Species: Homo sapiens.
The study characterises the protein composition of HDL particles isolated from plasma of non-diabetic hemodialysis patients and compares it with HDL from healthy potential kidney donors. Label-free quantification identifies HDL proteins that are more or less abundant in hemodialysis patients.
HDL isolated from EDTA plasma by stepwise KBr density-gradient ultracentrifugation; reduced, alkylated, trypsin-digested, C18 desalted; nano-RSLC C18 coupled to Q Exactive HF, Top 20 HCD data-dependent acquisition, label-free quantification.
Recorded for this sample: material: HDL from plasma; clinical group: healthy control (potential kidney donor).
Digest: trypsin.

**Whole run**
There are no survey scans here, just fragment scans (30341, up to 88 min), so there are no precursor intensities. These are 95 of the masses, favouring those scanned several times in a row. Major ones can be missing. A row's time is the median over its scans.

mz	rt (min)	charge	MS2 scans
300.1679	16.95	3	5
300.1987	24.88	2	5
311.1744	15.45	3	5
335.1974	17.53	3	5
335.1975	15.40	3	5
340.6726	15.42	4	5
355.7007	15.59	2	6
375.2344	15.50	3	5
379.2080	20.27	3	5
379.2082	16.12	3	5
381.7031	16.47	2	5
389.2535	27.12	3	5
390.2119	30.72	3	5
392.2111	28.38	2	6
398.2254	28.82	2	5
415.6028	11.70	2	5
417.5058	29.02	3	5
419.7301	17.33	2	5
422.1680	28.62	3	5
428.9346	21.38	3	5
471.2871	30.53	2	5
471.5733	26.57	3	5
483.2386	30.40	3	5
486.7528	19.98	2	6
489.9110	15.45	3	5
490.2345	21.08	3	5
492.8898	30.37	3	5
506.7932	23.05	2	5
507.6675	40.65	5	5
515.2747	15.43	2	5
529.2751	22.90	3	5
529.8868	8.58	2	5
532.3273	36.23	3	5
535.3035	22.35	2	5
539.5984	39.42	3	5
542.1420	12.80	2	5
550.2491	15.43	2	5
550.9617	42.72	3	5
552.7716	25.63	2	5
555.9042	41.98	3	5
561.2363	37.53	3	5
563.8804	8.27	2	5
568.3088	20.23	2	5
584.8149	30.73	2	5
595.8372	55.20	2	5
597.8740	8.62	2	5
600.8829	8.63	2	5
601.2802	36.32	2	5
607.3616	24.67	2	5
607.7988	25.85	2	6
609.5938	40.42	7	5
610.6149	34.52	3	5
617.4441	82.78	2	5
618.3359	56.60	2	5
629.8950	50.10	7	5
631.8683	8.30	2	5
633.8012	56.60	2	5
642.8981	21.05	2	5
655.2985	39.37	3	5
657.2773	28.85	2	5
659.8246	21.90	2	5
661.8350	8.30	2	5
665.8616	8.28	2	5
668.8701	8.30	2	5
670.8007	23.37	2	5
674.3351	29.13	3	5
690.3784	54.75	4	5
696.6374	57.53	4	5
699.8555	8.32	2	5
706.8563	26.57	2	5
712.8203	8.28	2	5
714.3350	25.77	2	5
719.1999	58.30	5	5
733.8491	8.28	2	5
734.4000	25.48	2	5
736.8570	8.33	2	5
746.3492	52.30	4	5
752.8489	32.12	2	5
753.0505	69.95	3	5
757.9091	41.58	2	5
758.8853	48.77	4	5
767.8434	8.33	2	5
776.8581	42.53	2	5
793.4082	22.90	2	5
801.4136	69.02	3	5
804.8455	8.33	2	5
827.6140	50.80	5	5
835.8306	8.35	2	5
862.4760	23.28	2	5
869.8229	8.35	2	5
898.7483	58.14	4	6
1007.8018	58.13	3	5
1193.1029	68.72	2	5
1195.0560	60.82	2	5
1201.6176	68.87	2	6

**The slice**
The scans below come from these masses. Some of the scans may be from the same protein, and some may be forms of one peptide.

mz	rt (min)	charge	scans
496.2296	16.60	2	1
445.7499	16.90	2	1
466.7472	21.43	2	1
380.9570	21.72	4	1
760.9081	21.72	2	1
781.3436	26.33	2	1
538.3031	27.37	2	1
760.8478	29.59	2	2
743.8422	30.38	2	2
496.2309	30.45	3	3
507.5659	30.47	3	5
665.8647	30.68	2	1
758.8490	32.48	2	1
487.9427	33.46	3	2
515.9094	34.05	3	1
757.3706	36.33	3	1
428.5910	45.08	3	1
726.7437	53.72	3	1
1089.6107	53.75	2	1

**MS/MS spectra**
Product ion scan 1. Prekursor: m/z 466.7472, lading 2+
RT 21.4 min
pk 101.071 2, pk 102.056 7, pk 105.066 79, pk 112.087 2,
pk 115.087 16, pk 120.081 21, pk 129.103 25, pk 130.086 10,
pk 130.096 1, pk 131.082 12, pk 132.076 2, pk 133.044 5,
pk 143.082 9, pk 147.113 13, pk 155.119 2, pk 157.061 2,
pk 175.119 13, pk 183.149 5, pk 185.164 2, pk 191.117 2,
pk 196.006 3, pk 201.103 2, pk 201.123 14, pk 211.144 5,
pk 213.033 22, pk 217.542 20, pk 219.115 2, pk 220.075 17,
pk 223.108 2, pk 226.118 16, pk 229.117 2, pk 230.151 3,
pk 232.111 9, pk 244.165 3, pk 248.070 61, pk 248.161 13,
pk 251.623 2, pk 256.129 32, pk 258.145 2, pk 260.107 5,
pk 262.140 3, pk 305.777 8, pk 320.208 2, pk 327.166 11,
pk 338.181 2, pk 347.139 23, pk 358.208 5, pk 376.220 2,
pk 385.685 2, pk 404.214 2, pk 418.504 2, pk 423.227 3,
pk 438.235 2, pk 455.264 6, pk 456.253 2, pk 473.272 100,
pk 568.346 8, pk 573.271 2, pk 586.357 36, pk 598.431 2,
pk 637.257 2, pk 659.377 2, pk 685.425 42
Marked peaks: 147.113 (y1+ +K), 248.161 (y2+ +T), 376.220 (y3+ +Q), 473.272 (y4+ +P), 586.357 (y5+ +L), 685.425 (y6+ +V), 423.227 (y7++ +C[Carbamidomethyl]), 248.070 (b2+ +SC[Carbamidomethyl]), 347.139 (b3+ +V), 129.103 (y1-H2O+), 130.086 (y1-NH3+), 230.151 (y2-H2O+), 358.208 (y3-H2O+), 455.264 (y4-H2O+), 568.346 (y5-H2O+), 220.075 (a2+), 183.149 (int(LP-CO)), 211.144 (int(LP)), 226.118 (int(PQ)), 232.111 (int(C[Carbamidomethyl]V-CO)), 260.107 (int(C[Carbamidomethyl]V)), 327.166 (int(PQT)), 101.071 (Q immonium), 133.044 (C(cam) immonium)
Interpretation: SC[Carbamidomethyl]VLPQTK (very strong)

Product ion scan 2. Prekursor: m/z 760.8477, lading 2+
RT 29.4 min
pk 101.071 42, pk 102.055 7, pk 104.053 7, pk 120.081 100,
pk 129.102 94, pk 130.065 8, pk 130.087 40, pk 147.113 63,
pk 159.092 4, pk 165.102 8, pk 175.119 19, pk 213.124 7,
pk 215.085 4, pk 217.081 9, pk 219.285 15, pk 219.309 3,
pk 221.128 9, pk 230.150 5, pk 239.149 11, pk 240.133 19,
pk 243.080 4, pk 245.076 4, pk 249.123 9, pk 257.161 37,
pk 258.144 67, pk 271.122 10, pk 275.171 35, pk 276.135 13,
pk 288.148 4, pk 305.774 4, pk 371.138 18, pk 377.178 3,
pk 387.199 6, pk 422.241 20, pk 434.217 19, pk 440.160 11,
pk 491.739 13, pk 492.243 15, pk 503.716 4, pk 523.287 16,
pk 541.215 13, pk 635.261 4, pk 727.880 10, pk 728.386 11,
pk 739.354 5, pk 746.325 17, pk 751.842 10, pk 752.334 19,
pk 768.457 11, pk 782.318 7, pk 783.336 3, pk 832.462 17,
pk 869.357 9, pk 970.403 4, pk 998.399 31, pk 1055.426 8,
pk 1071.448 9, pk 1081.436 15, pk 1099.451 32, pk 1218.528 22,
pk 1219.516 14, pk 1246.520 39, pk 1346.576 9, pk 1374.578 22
Marked peaks: 147.113 (y1+ +K), 275.171 (y2+ +Q), 422.241 (y3+ +F), 523.287 (y4+ +T), 739.354 (y6+ +SE), 288.148 (b2+ +MR), 635.261 (b4+ +EW[Dioxidation]), 869.357 (b6+ +FS), 998.399 (b7+ +E), 1099.451 (b8+ +T), 1246.520 (b9+ +F), 1374.578 (b10+ +Q), 129.102 (y1-H2O+), 130.087 (y1-NH3+), 257.161 (y2-H2O+), 258.144 (y2-NH3+), 271.122 (b2-NH3+), 1081.436 (b8-H2O+), 970.403 (a7+), 1218.528 (a9+), 1346.576 (a10+), 751.842 (prec-H2O++), 752.334 (prec-NH3++), 217.081 (int(SE)), 221.128 (int(TF-CO)), 249.123 (int(TF)), 276.135 (int(FQ)), 101.071 (Q immonium), 102.055 (E immonium), 104.053 (M immonium), 120.081 (F immonium), 159.092 (W immonium)
Interpretation: MREW[Dioxidation]FSETFQK (strong)

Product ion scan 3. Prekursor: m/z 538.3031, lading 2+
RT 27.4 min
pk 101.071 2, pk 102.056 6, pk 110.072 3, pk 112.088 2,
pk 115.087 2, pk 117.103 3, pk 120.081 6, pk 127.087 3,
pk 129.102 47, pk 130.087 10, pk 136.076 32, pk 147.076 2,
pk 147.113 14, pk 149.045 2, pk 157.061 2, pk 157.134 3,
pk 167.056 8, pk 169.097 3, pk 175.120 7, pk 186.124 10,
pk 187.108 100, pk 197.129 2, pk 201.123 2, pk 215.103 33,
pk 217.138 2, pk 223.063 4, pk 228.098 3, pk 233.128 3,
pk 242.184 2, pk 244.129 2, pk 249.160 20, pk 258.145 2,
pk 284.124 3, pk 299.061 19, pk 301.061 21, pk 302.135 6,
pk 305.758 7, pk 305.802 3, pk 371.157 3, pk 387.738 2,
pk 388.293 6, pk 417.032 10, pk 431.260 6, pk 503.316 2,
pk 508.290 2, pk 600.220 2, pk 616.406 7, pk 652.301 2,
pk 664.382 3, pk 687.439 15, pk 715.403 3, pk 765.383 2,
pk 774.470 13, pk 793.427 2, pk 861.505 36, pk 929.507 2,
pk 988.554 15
Marked peaks: 147.113 (y1+ +K), 388.293 (y3+ +KL), 503.316 (y4+ +D), 616.406 (y5+ +L), 687.439 (y6+ +A), 774.470 (y7+ +S), 387.738 (y7++), 861.505 (y8+ +S), 431.260 (y8++), 215.103 (b2+ +DV), 302.135 (b3+ +S), 929.507 (b9+), 129.102 (y1-H2O+), 130.087 (y1-NH3+), 284.124 (b3-H2O+), 371.157 (b4-H2O+), 187.108 (a2+), 244.129 (int(DK))
Interpretation: DVSSALDKLK (very strong)

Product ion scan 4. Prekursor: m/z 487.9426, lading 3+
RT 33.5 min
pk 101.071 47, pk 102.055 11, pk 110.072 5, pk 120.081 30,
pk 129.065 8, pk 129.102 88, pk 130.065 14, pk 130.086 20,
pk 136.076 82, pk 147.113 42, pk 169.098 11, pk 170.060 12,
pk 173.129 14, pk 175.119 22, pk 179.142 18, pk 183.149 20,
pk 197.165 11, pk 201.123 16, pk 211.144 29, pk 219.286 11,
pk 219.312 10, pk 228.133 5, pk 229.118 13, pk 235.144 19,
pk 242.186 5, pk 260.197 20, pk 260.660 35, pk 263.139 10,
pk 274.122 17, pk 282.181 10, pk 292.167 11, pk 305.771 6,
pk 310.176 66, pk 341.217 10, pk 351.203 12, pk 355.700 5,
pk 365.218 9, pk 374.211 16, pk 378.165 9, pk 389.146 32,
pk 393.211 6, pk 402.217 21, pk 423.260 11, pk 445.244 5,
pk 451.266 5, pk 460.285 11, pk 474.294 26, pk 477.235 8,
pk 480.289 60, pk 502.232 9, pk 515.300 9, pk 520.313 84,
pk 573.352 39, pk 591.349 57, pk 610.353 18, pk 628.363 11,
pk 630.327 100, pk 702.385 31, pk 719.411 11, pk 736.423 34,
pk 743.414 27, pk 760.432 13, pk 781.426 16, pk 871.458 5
Marked peaks: 147.113 (y1+ +K), 310.176 (y2+ +Y), 423.260 (y3+ +L), 520.313 (y4+ +P), 260.660 (y4++), 591.349 (y5+ +A), 719.411 (y6+ +Q), 445.244 (y11+++), 242.186 (b2+ +KI), 402.217 (b3+ +C[Carbamidomethyl]), 515.300 (b4+ +L), 630.327 (b5+ +D), 743.414 (b6+ +L), 129.102 (y1-H2O+), 130.086 (y1-NH3+), 292.167 (y2-H2O+), 702.385 (y6-NH3+), 169.098 (int(AP)), 183.149 (int(PL-CO)), 201.123 (int(LD-CO)), 211.144 (int(PL)), 229.118 (int(LD)), 274.122 (int(IC[Carbamidomethyl])), 282.181 (int(APL)), 389.146 (int(C[Carbamidomethyl]LD)), 502.232 (int(IC[Carbamidomethyl]LD)), 101.071 (Q immonium), 136.076 (Y immonium)
Interpretation: KIC[Carbamidomethyl]LDLQAPLYK (very strong)

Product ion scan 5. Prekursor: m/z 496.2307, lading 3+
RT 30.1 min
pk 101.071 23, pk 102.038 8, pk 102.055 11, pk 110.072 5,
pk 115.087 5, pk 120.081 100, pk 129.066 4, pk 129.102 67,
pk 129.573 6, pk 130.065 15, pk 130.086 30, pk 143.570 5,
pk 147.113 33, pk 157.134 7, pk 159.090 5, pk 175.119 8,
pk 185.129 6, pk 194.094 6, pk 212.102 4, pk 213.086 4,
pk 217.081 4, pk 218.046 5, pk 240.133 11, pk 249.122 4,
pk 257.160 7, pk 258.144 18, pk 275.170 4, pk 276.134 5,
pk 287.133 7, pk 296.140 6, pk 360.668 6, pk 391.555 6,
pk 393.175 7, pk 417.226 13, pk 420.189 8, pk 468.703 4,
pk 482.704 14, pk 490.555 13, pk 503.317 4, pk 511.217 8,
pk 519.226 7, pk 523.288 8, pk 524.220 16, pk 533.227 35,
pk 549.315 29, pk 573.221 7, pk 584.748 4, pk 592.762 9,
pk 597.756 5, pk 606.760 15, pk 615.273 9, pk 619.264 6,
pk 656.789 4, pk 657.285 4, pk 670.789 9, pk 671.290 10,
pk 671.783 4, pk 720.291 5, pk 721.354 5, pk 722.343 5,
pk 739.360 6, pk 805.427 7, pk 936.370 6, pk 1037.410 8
Marked peaks: 147.113 (y1+ +K), 275.170 (y2+ +Q), 523.288 (y4+ +TF), 721.354 (y6+ +SE[Dehydrated]), 619.264 (b4+), 482.704 (b7++ +FSE[Dehydrated]), 533.227 (b8++ +T), 606.760 (b9++ +F), 670.789 (b10++ +Q), 129.102 (y1-H2O+), 130.086 (y1-NH3+), 257.160 (y2-H2O+), 258.144 (y2-NH3+), 143.570 (b2-H2O++), 524.220 (b8-H2O++), 597.756 (b9-H2O++), 490.555 (prec-NH3+++), 213.086 (int(E[Dehydrated]T)), 249.122 (int(TF)), 276.134 (int(FQ)), 101.071 (Q immonium), 102.055 (E immonium), 120.081 (F immonium), 159.090 (W immonium), 671.290 (b10++ isotope)
Interpretation: M[Oxidation]REWFSE[Dehydrated]TFQK (weak); or M[Oxidation]REWFS[Dehydrated]ETFQK (very weak); or M[Oxidation]RE[Dehydrated]WFSETFQK (very weak)
These differ only in where the modification sits.

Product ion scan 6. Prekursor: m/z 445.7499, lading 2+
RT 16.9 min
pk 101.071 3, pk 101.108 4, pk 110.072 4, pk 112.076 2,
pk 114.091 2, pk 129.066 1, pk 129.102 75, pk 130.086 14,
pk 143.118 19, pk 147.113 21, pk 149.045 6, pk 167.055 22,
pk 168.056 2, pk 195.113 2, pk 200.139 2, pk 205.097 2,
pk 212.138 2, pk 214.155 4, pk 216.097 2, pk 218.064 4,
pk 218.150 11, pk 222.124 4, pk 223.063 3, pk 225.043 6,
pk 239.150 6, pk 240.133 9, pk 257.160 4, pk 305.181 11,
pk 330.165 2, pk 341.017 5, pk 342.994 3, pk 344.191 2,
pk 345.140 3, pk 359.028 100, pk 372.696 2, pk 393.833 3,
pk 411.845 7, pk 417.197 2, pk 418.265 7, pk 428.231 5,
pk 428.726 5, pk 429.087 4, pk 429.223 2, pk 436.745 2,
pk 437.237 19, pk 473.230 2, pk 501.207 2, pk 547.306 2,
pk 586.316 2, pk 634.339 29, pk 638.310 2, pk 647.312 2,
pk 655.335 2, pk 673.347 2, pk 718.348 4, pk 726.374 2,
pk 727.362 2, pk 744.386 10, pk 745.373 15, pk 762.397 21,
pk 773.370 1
Marked peaks: 147.113 (y1+ +K), 218.150 (y2+ +A), 305.181 (y3+ +S), 418.265 (y4+ +L), 547.306 (y5+ +E), 634.339 (y6+ +S), 762.397 (y7+ +Q), 257.160 (b2+ +KQ), 344.191 (b3+ +S), 473.230 (b4+ +E), 586.316 (b5+ +L), 673.347 (b6+ +S), 744.386 (b7+ +A), 372.696 (b7++), 129.102 (y1-H2O+), 130.086 (y1-NH3+), 200.139 (y2-H2O+), 745.373 (y7-NH3+), 239.150 (b2-H2O+), 240.133 (b2-NH3+), 655.335 (b6-H2O+), 726.374 (b7-H2O+), 727.362 (b7-NH3+), 101.108 (a1+), 436.745 (prec-H2O++), 437.237 (prec-NH3++), 330.165 (int(SEL)), 345.140 (int(QSE)), 417.197 (int(SELS)), 101.071 (Q immonium)
Interpretation: KQSELSAK (very strong)

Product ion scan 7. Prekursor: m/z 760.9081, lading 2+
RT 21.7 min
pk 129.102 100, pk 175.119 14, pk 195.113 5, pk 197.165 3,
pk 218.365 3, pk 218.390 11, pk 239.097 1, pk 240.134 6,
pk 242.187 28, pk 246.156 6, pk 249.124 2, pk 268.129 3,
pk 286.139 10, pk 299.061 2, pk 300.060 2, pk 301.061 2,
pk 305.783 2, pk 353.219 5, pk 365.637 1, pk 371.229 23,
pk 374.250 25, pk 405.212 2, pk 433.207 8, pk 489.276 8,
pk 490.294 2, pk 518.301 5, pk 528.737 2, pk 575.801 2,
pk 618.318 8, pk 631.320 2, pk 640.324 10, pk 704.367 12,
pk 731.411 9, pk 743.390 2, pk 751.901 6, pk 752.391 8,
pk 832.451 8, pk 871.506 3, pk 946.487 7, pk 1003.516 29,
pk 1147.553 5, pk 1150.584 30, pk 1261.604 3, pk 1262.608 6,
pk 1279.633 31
Marked peaks: 175.119 (y1+ +R), 246.156 (y2+ +A), 374.250 (y3+ +K), 489.276 (y4+ +D), 618.318 (y5+ +E), 731.411 (y6+ +L), 832.451 (y7+ +T), 946.487 (y8+ +N), 1003.516 (y9+ +G), 1150.584 (y10+ +F), 575.801 (y10++), 1279.633 (y11+ +E), 640.324 (y11++), 704.367 (y12++ +K), 242.187 (b2+ +LK), 371.229 (b3+ +E), 518.301 (b4+ +F), 1147.553 (b10+), 1261.604 (y11-H2O+), 1262.608 (y11-NH3+), 631.320 (y11-H2O++), 353.219 (b3-H2O+), 751.901 (prec-H2O++), 752.391 (prec-NH3++), 405.212 (int(KEF))
Interpretation: LKEFGNTLEDKAR (very strong)

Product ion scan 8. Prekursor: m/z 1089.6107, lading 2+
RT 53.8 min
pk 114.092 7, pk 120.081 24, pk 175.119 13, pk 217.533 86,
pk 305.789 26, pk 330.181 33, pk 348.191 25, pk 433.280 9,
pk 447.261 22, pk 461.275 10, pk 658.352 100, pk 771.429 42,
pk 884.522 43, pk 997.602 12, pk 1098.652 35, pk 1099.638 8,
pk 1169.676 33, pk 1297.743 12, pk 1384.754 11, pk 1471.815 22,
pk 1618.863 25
Marked peaks: 175.119 (y1+ +R), 658.352 (y6+), 771.429 (y7+ +L), 884.522 (y8+ +I), 997.602 (y9+ +I), 1098.652 (y10+ +T), 1169.676 (y11+ +A), 1297.743 (y12+ +Q), 1384.754 (y13+ +S), 1471.815 (y14+ +S), 1618.863 (y15+ +F), 348.191 (b3+ +LSF), 461.275 (b4+ +I), 330.181 (b3-H2O+), 433.280 (a4+), 447.261 (int(SFIV)), 120.081 (F immonium)
Interpretation: LSFIVFSSQATIILPLTGDR (very strong)

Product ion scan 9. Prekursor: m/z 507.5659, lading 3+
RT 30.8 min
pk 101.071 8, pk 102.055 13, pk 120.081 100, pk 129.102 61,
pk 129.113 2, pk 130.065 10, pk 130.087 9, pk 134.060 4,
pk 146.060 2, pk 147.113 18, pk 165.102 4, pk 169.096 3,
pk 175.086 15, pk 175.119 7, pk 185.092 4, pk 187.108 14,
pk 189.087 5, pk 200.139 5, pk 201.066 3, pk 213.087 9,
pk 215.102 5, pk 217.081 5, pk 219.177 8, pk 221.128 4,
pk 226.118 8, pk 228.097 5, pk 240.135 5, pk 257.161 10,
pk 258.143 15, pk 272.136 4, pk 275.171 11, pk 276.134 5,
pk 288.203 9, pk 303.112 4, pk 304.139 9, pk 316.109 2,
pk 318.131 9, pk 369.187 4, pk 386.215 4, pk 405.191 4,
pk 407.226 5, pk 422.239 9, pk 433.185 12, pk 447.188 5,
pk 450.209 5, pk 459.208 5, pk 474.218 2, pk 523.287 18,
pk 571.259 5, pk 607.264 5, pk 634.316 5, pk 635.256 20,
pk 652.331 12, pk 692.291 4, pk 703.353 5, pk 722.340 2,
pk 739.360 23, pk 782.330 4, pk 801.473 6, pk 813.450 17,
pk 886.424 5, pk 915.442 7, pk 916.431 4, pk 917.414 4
The same neutral mass as scan 2, at another charge. A modification may sit on another residue here, which would move the fragments between the two sites. Recurring here: that scan's b4+, y1+, y2+, y3+, y4+ and y6+.
Marked peaks: 147.113 (y1+ +K), 275.171 (y2+ +Q), 422.239 (y3+ +F), 523.287 (y4+ +T), 652.331 (y5+ +E), 739.360 (y6+ +S), 886.424 (y7+ +F), 635.256 (b4+), 318.131 (b4++), 782.330 (b5+ +F), 129.102 (y1-H2O+), 130.087 (y1-NH3+), 257.161 (y2-H2O+), 258.143 (y2-NH3+), 634.316 (y5-H2O+), 722.340 (y6-NH3+), 303.112 (b2-NH3+), 607.264 (a4+), 189.087 (int(SE-CO)), 217.081 (int(SE)), 276.134 (int(FQ)), 101.071 (Q immonium), 102.055 (E immonium), 120.081 (F immonium), 129.113 (R immonium)
Interpretation: M[Dioxidation]REWFSETFQK (weak); or MREW[Dioxidation]FSETFQK (very weak)
These differ only in where the modification sits.

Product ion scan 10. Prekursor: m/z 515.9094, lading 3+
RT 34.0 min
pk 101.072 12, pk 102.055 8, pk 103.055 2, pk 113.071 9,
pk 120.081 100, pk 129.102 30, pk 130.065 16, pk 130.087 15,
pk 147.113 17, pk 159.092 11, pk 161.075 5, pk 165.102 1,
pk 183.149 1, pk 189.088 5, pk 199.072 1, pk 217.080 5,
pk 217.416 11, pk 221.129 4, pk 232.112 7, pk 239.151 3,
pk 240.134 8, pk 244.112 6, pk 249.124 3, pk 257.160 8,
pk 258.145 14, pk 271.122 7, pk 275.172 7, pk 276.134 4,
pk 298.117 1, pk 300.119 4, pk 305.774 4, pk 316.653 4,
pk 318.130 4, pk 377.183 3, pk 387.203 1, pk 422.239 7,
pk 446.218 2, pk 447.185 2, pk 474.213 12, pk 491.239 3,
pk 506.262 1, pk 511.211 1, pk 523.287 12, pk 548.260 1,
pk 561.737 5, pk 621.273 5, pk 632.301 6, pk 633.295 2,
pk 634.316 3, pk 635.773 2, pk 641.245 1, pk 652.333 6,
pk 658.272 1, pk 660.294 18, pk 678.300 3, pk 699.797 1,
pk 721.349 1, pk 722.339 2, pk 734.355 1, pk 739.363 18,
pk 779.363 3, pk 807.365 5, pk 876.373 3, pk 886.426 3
Marked peaks: 147.113 (y1+ +K), 275.172 (y2+ +Q), 422.239 (y3+ +F), 523.287 (y4+ +T), 652.333 (y5+ +E), 739.363 (y6+ +S), 886.426 (y7+ +F), 474.213 (b3+ +MRE[Carbamidomethyl]), 660.294 (b4+ +W), 807.365 (b5+ +F), 129.102 (y1-H2O+), 130.087 (y1-NH3+), 257.160 (y2-H2O+), 258.145 (y2-NH3+), 506.262 (y4-NH3+), 634.316 (y5-H2O+), 721.349 (y6-H2O+), 722.339 (y6-NH3+), 621.273 (y9-NH3++), 271.122 (b2-NH3+), 446.218 (a3+), 632.301 (a4+), 779.363 (a5+), 189.088 (int(SE-CO)), 199.072 (int(SE-H2O)), 217.080 (int(SE)), 221.129 (int(TF-CO)), 249.124 (int(TF)), 276.134 (int(FQ)), 300.119 (int(SET-H2O)), 318.130 (int(SET)), 377.183 (int(TFQ)), 101.072 (Q immonium), 102.055 (E immonium), 120.081 (F immonium), 159.092 (W immonium)
Interpretation: MRE[Carbamidomethyl]WFSETFQK (weak); or [Carbamidomethyl]-MREWFSETFQK (very weak)
These differ only in where the modification sits.

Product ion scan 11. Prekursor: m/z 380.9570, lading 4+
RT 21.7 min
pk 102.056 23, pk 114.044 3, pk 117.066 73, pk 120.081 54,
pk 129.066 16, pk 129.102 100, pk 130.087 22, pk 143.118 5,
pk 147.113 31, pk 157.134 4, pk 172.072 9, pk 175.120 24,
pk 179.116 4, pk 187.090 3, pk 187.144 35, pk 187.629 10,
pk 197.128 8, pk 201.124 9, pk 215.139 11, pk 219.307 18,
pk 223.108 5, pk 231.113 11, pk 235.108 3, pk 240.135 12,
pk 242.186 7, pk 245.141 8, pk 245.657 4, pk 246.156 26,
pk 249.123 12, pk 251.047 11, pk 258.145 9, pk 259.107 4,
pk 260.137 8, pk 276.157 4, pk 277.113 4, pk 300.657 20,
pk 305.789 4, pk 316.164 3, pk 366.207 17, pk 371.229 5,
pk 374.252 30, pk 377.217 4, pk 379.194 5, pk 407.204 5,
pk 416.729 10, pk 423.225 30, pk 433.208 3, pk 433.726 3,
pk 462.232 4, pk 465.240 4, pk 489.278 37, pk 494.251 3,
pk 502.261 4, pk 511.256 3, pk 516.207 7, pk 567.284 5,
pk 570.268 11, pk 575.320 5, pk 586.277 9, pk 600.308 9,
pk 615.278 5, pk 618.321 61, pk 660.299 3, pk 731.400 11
Same neutral mass as scan 7, at another charge and at about the same time. The peaks in common include scan 7's b2+, b3+, y1+, y2+, y3+, y4+, y5+ and y6+.
Marked peaks: 175.120 (y1+ +R), 246.156 (y2+ +A), 374.252 (y3+ +K), 187.629 (y3++), 489.278 (y4+ +D), 245.141 (y4++), 618.321 (y5+ +E), 731.400 (y6+ +L), 366.207 (y6++), 416.729 (y7++ +T), 502.261 (y9++ +GN), 242.186 (b2+ +LK), 371.229 (b3+ +E), 575.320 (b5+ +FG), 179.116 (y3-NH3++), 600.308 (y5-H2O+), 300.657 (y5-H2O++), 465.240 (y8-NH3++), 567.284 (y10-NH3++), 462.232 (int(KEFG)), 102.056 (E immonium), 120.081 (F immonium)
Interpretation: LKEFGNTLEDKAR (very strong)

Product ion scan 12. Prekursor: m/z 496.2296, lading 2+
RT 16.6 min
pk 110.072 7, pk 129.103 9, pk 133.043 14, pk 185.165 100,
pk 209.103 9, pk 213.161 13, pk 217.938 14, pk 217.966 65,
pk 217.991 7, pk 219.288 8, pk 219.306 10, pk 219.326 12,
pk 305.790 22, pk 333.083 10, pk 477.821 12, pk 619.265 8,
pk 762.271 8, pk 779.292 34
Marked peaks: 619.265 (y6+), 779.292 (y7+ +C[Carbamidomethyl]), 213.161 (b2+ +LV), 762.271 (y7-NH3+), 185.165 (a2+), 133.043 (C(cam) immonium)
Interpretation: LVC[Carbamidomethyl]GDKDQG (strong)

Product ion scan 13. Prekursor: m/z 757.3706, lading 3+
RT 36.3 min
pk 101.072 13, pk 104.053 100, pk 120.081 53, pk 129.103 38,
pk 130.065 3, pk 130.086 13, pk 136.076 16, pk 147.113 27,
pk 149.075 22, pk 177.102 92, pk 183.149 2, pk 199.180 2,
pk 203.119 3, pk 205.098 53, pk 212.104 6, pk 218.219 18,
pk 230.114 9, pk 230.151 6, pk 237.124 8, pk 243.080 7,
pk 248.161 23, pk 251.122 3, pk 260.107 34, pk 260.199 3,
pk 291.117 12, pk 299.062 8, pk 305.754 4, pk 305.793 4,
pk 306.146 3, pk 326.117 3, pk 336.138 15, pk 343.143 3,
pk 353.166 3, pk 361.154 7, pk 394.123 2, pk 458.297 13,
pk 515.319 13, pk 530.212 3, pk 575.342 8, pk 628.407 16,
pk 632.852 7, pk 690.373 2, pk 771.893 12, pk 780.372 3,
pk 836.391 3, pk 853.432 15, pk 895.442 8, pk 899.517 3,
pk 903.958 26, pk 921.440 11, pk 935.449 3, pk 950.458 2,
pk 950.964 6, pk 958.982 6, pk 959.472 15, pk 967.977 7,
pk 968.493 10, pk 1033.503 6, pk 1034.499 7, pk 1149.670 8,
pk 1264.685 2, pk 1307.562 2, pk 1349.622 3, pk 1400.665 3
Marked peaks: 147.113 (y1+ +K), 248.161 (y2+ +T), 458.297 (y4+ +PL), 515.319 (y5+ +G), 628.407 (y6+ +L), 899.517 (y8+ +RD), 1149.670 (y10+ +HL), 575.342 (y10++), 1264.685 (y11+ +D), 632.852 (y11++), 690.373 (y12++ +D), 771.893 (y13++ +Y), 853.432 (y14++ +Y), 903.958 (y15++ +T), 967.977 (y16++ +Q), 1033.503 (y17++ +M), 205.098 (b2+ +GF), 336.138 (b3+ +M), 129.103 (y1-H2O+), 130.086 (y1-NH3+), 230.151 (y2-H2O+), 895.442 (y15-NH3++), 958.982 (y16-H2O++), 959.472 (y16-NH3++), 177.102 (a2+), 212.104 (int(QT-H2O)), 230.114 (int(QT)), 260.107 (int(MQ)), 343.143 (int(MQT-H2O)), 361.154 (int(MQT)), 394.123 (int(YDD)), 101.072 (Q immonium), 104.053 (M immonium), 120.081 (F immonium), 136.076 (Y immonium)
Interpretation: GFMQTYYDDHLRDLGPLTK (very strong)

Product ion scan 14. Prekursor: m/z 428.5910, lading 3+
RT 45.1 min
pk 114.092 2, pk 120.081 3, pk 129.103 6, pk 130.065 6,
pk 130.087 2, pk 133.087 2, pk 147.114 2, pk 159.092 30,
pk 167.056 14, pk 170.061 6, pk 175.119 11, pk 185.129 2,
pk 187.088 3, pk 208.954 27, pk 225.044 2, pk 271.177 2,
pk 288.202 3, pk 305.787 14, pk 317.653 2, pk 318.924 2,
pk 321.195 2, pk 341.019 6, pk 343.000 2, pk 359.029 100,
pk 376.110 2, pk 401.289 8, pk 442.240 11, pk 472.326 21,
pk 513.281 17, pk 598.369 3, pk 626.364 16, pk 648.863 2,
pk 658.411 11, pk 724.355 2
Marked peaks: 175.119 (y1+ +R), 288.202 (y2+ +L), 401.289 (y3+ +L), 472.326 (y4+ +A), 658.411 (y5+ +W), 442.240 (b4+), 513.281 (b5+ +A), 626.364 (b6+ +L), 271.177 (y2-NH3+), 321.195 (y5-NH3++), 598.369 (a6+), 159.092 (W immonium)
Interpretation: GRLDALWALLR (very strong)

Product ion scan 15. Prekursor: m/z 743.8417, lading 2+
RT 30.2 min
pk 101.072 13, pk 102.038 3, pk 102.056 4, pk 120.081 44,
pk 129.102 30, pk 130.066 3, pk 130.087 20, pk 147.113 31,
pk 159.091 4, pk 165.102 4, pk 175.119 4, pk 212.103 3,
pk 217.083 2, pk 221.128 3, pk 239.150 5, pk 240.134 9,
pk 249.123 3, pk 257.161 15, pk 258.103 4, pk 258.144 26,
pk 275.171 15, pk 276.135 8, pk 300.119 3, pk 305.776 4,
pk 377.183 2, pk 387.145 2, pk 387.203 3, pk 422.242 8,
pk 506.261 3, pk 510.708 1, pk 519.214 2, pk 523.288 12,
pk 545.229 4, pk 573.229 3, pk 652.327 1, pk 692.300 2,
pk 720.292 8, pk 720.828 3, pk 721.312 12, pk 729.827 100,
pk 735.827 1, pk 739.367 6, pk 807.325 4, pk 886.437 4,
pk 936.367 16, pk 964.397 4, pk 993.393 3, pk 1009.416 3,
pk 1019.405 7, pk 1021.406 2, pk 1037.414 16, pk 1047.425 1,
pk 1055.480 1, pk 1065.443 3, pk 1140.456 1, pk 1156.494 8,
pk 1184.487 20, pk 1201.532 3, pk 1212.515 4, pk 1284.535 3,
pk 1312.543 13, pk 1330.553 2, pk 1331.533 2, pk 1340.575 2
Relative to scan 2, this peptide measures about 34.01 Da lighter. Shared peaks include that scan's y1+, y2+, y3+, y4+ and y6+. Moved by the same mass: scan 2's b7+ to 964.397, b8+ to 1065.443, b9+ to 1212.515, b10+ to 1340.575.
Marked peaks: 147.113 (y1+ +K), 275.171 (y2+ +Q), 422.242 (y3+ +F), 523.288 (y4+ +T), 652.327 (y5+ +E), 739.367 (y6+ +S), 886.437 (y7+ +F), 964.397 (b7+), 1065.443 (b8+ +T), 1212.515 (b9+ +F), 1340.575 (b10+ +Q), 129.102 (y1-H2O+), 130.087 (y1-NH3+), 257.161 (y2-H2O+), 258.144 (y2-NH3+), 506.261 (y4-NH3+), 1055.480 (y8-NH3+), 1047.425 (b8-H2O+), 377.183 (int(TFQ)), 101.072 (Q immonium), 102.056 (E immonium), 120.081 (F immonium), 159.091 (W immonium)
Interpretation: M[Oxidation]RE[Dehydrated]WFSETFQK (strong)

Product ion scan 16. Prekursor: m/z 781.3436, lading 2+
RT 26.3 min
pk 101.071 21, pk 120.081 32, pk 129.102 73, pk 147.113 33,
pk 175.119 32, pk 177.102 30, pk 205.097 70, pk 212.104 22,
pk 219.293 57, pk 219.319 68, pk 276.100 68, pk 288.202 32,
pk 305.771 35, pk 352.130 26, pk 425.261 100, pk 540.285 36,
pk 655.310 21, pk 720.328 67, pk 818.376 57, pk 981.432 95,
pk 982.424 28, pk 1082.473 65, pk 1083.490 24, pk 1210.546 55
Marked peaks: 175.119 (y1+ +R), 288.202 (y2+ +L), 425.261 (y3+ +H), 540.285 (y4+ +D), 655.310 (y5+ +D), 818.376 (y6+ +Y), 981.432 (y7+ +Y), 1082.473 (y8+ +T), 1210.546 (y9+ +Q), 205.097 (b2+ +GF), 352.130 (b3+ +M[Oxidation]), 177.102 (a2+), 276.100 (int(M[Oxidation]Q)), 101.071 (Q immonium), 120.081 (F immonium)
Interpretation: GFM[Oxidation]QTYYDDHLR (very strong)

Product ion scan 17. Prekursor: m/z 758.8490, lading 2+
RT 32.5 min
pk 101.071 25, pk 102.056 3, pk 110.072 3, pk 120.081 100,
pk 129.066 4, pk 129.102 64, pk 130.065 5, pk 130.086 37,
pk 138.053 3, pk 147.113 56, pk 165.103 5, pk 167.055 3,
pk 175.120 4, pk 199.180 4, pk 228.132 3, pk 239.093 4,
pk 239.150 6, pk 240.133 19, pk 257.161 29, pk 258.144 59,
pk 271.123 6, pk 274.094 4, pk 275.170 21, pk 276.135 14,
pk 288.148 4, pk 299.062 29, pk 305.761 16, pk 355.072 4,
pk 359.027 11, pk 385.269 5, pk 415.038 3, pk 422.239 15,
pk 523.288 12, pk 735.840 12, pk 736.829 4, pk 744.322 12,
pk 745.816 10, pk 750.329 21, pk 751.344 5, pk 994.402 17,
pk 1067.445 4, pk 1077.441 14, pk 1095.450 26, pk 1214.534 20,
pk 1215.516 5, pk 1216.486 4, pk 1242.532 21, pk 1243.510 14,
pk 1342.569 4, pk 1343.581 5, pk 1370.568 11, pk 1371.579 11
Compared with scan 2, this peptide measures about 4.00 Da lighter. Recurring here: scan 2's b2+, y1+, y2+, y3+ and y4+. Moved by the same mass: scan 2's b7+ to 994.402, b8+ to 1095.450, b9+ to 1242.532, b10+ to 1370.568.
Marked peaks: 147.113 (y1+ +K), 275.170 (y2+ +Q), 422.239 (y3+ +F), 523.288 (y4+ +T), 288.148 (b2+ +MR), 750.329 (b5+ +EWF), 994.402 (b7+ +S[Formyl]E), 1095.450 (b8+ +T), 1242.532 (b9+ +F), 1370.568 (b10+ +Q), 129.102 (y1-H2O+), 130.086 (y1-NH3+), 257.161 (y2-H2O+), 258.144 (y2-NH3+), 271.123 (b2-NH3+), 1077.441 (b8-H2O+), 276.135 (int(FQ)), 101.071 (Q immonium), 102.056 (E immonium), 120.081 (F immonium), 1371.579 (b10+ isotope)
Interpretation: MREWFS[Formyl]ETFQK (strong)

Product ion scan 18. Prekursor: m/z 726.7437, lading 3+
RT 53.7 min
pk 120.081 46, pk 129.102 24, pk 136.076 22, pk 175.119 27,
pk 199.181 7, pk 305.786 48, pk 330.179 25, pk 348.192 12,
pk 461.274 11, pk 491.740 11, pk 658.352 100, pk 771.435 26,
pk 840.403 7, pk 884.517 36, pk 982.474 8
Same neutral mass as scan 8, in a different charge state and at about the same time. Recurring here: that scan's b3+, b4+, y1+, y6+, y7+ and y8+.
Marked peaks: 175.119 (y1+ +R), 658.352 (y6+), 771.435 (y7+ +L), 884.517 (y8+ +I), 348.192 (b3+ +LSF), 461.274 (b4+ +I), 330.179 (b3-H2O+), 120.081 (F immonium)
Interpretation: LSFIVFSSQATIILPLTGDR (strong)

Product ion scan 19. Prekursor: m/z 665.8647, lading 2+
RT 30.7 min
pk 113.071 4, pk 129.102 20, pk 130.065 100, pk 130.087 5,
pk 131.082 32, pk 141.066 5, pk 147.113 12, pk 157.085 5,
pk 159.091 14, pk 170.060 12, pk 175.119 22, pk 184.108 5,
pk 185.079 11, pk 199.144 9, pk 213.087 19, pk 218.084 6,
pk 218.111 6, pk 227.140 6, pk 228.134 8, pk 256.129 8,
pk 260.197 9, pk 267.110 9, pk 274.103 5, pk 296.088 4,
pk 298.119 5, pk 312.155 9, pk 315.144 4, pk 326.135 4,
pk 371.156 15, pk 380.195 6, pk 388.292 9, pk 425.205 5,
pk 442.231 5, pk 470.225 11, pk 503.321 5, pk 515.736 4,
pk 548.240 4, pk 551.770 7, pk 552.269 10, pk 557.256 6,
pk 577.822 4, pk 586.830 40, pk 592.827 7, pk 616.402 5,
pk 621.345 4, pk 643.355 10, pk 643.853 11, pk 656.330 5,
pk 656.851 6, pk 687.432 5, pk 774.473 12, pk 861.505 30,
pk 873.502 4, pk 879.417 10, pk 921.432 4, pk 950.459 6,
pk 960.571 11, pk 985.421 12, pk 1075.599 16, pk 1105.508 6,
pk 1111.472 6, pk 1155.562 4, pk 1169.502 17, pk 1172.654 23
Compared with scan 3, this peptide measures about 255.12 Da heavier. Shared peaks include that scan's y1+, y3+, y4+, y5+, y7+ and y8+. Shifted by that mass: that scan's b2+ to 470.225 (b5+ here), b3+ to 557.256 (b6+ here).
Marked peaks: 147.113 (y1+ +K), 260.197 (y2+ +L), 388.292 (y3+ +K), 503.321 (y4+ +D), 616.402 (y5+ +L), 774.473 (y7+ +SA), 861.505 (y8+ +S), 960.571 (y9+ +V), 1075.599 (y10+ +D), 1172.654 (y11+ +P), 586.830 (y11++), 256.129 (b3+ +GTP), 371.156 (b4+ +D), 470.225 (b5+ +V), 557.256 (b6+ +S), 129.102 (y1-H2O+), 130.087 (y1-NH3+), 577.822 (y11-H2O++), 141.066 (b2-H2O+), 131.082 (a2+), 228.134 (a3+), 442.231 (a5+), 312.155 (int(PDV))
Interpretation: GTPDVSSALDKLK (very strong)

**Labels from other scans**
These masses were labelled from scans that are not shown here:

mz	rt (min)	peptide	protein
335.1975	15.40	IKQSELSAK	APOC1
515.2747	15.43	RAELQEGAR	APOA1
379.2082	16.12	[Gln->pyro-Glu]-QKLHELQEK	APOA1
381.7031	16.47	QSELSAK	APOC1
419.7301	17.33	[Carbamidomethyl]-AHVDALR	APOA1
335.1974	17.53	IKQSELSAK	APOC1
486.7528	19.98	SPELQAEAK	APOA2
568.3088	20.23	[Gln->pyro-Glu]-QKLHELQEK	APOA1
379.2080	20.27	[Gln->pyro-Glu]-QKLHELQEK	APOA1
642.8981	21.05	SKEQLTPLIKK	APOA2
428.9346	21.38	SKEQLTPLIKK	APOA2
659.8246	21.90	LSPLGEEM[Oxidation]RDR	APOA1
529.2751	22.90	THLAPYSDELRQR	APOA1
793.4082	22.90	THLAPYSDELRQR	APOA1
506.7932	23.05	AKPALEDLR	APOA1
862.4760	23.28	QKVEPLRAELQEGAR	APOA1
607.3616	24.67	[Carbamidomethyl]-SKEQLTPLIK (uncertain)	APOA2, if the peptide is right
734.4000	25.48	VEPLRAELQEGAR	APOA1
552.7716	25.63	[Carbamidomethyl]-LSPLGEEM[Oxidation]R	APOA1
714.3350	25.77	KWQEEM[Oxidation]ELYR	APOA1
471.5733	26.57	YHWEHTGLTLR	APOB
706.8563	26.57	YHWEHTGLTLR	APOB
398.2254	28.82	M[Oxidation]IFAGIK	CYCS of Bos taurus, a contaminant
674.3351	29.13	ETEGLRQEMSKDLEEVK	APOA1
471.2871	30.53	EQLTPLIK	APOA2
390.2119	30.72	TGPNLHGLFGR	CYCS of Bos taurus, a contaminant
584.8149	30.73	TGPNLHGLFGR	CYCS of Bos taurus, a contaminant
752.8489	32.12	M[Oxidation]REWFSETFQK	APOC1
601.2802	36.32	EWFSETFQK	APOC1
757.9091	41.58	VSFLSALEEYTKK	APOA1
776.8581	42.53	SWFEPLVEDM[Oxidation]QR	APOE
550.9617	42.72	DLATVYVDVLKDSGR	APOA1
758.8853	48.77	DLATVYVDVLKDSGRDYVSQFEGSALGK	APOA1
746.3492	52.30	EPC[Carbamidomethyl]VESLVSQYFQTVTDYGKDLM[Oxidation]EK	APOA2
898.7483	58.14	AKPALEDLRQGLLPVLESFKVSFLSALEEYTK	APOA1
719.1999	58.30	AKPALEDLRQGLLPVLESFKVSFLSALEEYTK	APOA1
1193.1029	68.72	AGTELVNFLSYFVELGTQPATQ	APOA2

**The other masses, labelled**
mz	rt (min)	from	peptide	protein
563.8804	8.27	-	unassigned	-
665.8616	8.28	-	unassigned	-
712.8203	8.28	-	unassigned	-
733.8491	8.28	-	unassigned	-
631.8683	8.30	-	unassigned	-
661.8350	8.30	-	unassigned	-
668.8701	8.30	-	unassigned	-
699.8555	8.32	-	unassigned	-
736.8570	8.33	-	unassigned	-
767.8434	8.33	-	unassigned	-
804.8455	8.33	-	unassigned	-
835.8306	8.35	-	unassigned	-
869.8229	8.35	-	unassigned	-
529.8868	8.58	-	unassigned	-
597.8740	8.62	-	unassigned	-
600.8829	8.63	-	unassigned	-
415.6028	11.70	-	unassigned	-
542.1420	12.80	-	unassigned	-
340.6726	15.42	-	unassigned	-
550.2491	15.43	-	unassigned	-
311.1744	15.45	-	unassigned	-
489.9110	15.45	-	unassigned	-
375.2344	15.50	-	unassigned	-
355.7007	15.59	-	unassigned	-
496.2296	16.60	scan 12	LVC[Carbamidomethyl]GDKDQG	APOC4
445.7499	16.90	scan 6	KQSELSAK	APOC1
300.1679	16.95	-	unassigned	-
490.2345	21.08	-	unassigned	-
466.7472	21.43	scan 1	SC[Carbamidomethyl]VLPQTK	ITGA2B
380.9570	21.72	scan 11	LKEFGNTLEDKAR	APOC1
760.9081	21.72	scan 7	LKEFGNTLEDKAR	APOC1
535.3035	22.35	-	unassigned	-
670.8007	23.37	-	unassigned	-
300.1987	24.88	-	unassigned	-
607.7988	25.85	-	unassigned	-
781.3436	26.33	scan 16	GFM[Oxidation]QTYYDDHLR	APOC4
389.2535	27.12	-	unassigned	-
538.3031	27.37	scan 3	DVSSALDKLK	APOC1
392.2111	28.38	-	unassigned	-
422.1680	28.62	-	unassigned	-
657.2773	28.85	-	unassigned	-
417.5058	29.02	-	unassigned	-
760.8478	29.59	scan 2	MREW[Dioxidation]FSETFQK	APOC1
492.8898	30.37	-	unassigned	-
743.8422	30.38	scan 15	M[Oxidation]RE[Dehydrated]WFSETFQK	APOC1
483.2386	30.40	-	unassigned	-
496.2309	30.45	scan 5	M[Oxidation]REWFSE[Dehydrated]TFQK (only a guess)	APOC1, if the peptide is right
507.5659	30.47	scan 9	M[Dioxidation]REWFSETFQK (site uncertain)	APOC1
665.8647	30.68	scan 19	GTPDVSSALDKLK	APOC1
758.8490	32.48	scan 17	MREWFS[Formyl]ETFQK	APOC1
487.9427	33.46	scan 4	KIC[Carbamidomethyl]LDLQAPLYK	PF4
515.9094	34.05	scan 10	MRE[Carbamidomethyl]WFSETFQK (only a guess)	APOC1, if the peptide is right
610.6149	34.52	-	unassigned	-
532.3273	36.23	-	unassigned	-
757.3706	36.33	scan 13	GFMQTYYDDHLRDLGPLTK	APOC4
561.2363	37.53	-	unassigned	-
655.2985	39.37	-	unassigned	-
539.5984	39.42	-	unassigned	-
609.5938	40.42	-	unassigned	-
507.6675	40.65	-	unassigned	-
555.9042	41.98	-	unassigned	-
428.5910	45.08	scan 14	GRLDALWALLR	ANTXR2
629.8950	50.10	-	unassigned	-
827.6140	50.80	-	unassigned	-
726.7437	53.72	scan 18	LSFIVFSSQATIILPLTGDR	ANTXR2
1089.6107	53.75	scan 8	LSFIVFSSQATIILPLTGDR	ANTXR2
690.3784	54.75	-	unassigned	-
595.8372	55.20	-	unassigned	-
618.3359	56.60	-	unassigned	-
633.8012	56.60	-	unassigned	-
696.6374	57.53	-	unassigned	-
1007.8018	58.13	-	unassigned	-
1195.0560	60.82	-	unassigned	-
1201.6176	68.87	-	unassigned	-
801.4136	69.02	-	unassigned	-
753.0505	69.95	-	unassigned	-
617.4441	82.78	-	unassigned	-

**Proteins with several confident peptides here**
- Scans 2, 3, 6, 7, 9, 11, 15, 17 and 19: 5 peptides of Apolipoprotein C-I (APOC1, P02654). These scans cover residues 26-49 and 56-74 of its 83 residues. Scans 5 and 10 may belong here too.
- Scans 8, 14 and 18: 2 peptides of Anthrax toxin receptor 2 (ANTXR2, P58335). These scans cover residues 80-99 and 450-460 of its 489 residues.
- Scans 12, 13 and 16: 3 peptides of Apolipoprotein C-IV (APOC4, P55056). These scans cover residues 80-98 and 119-127 of its 127 residues.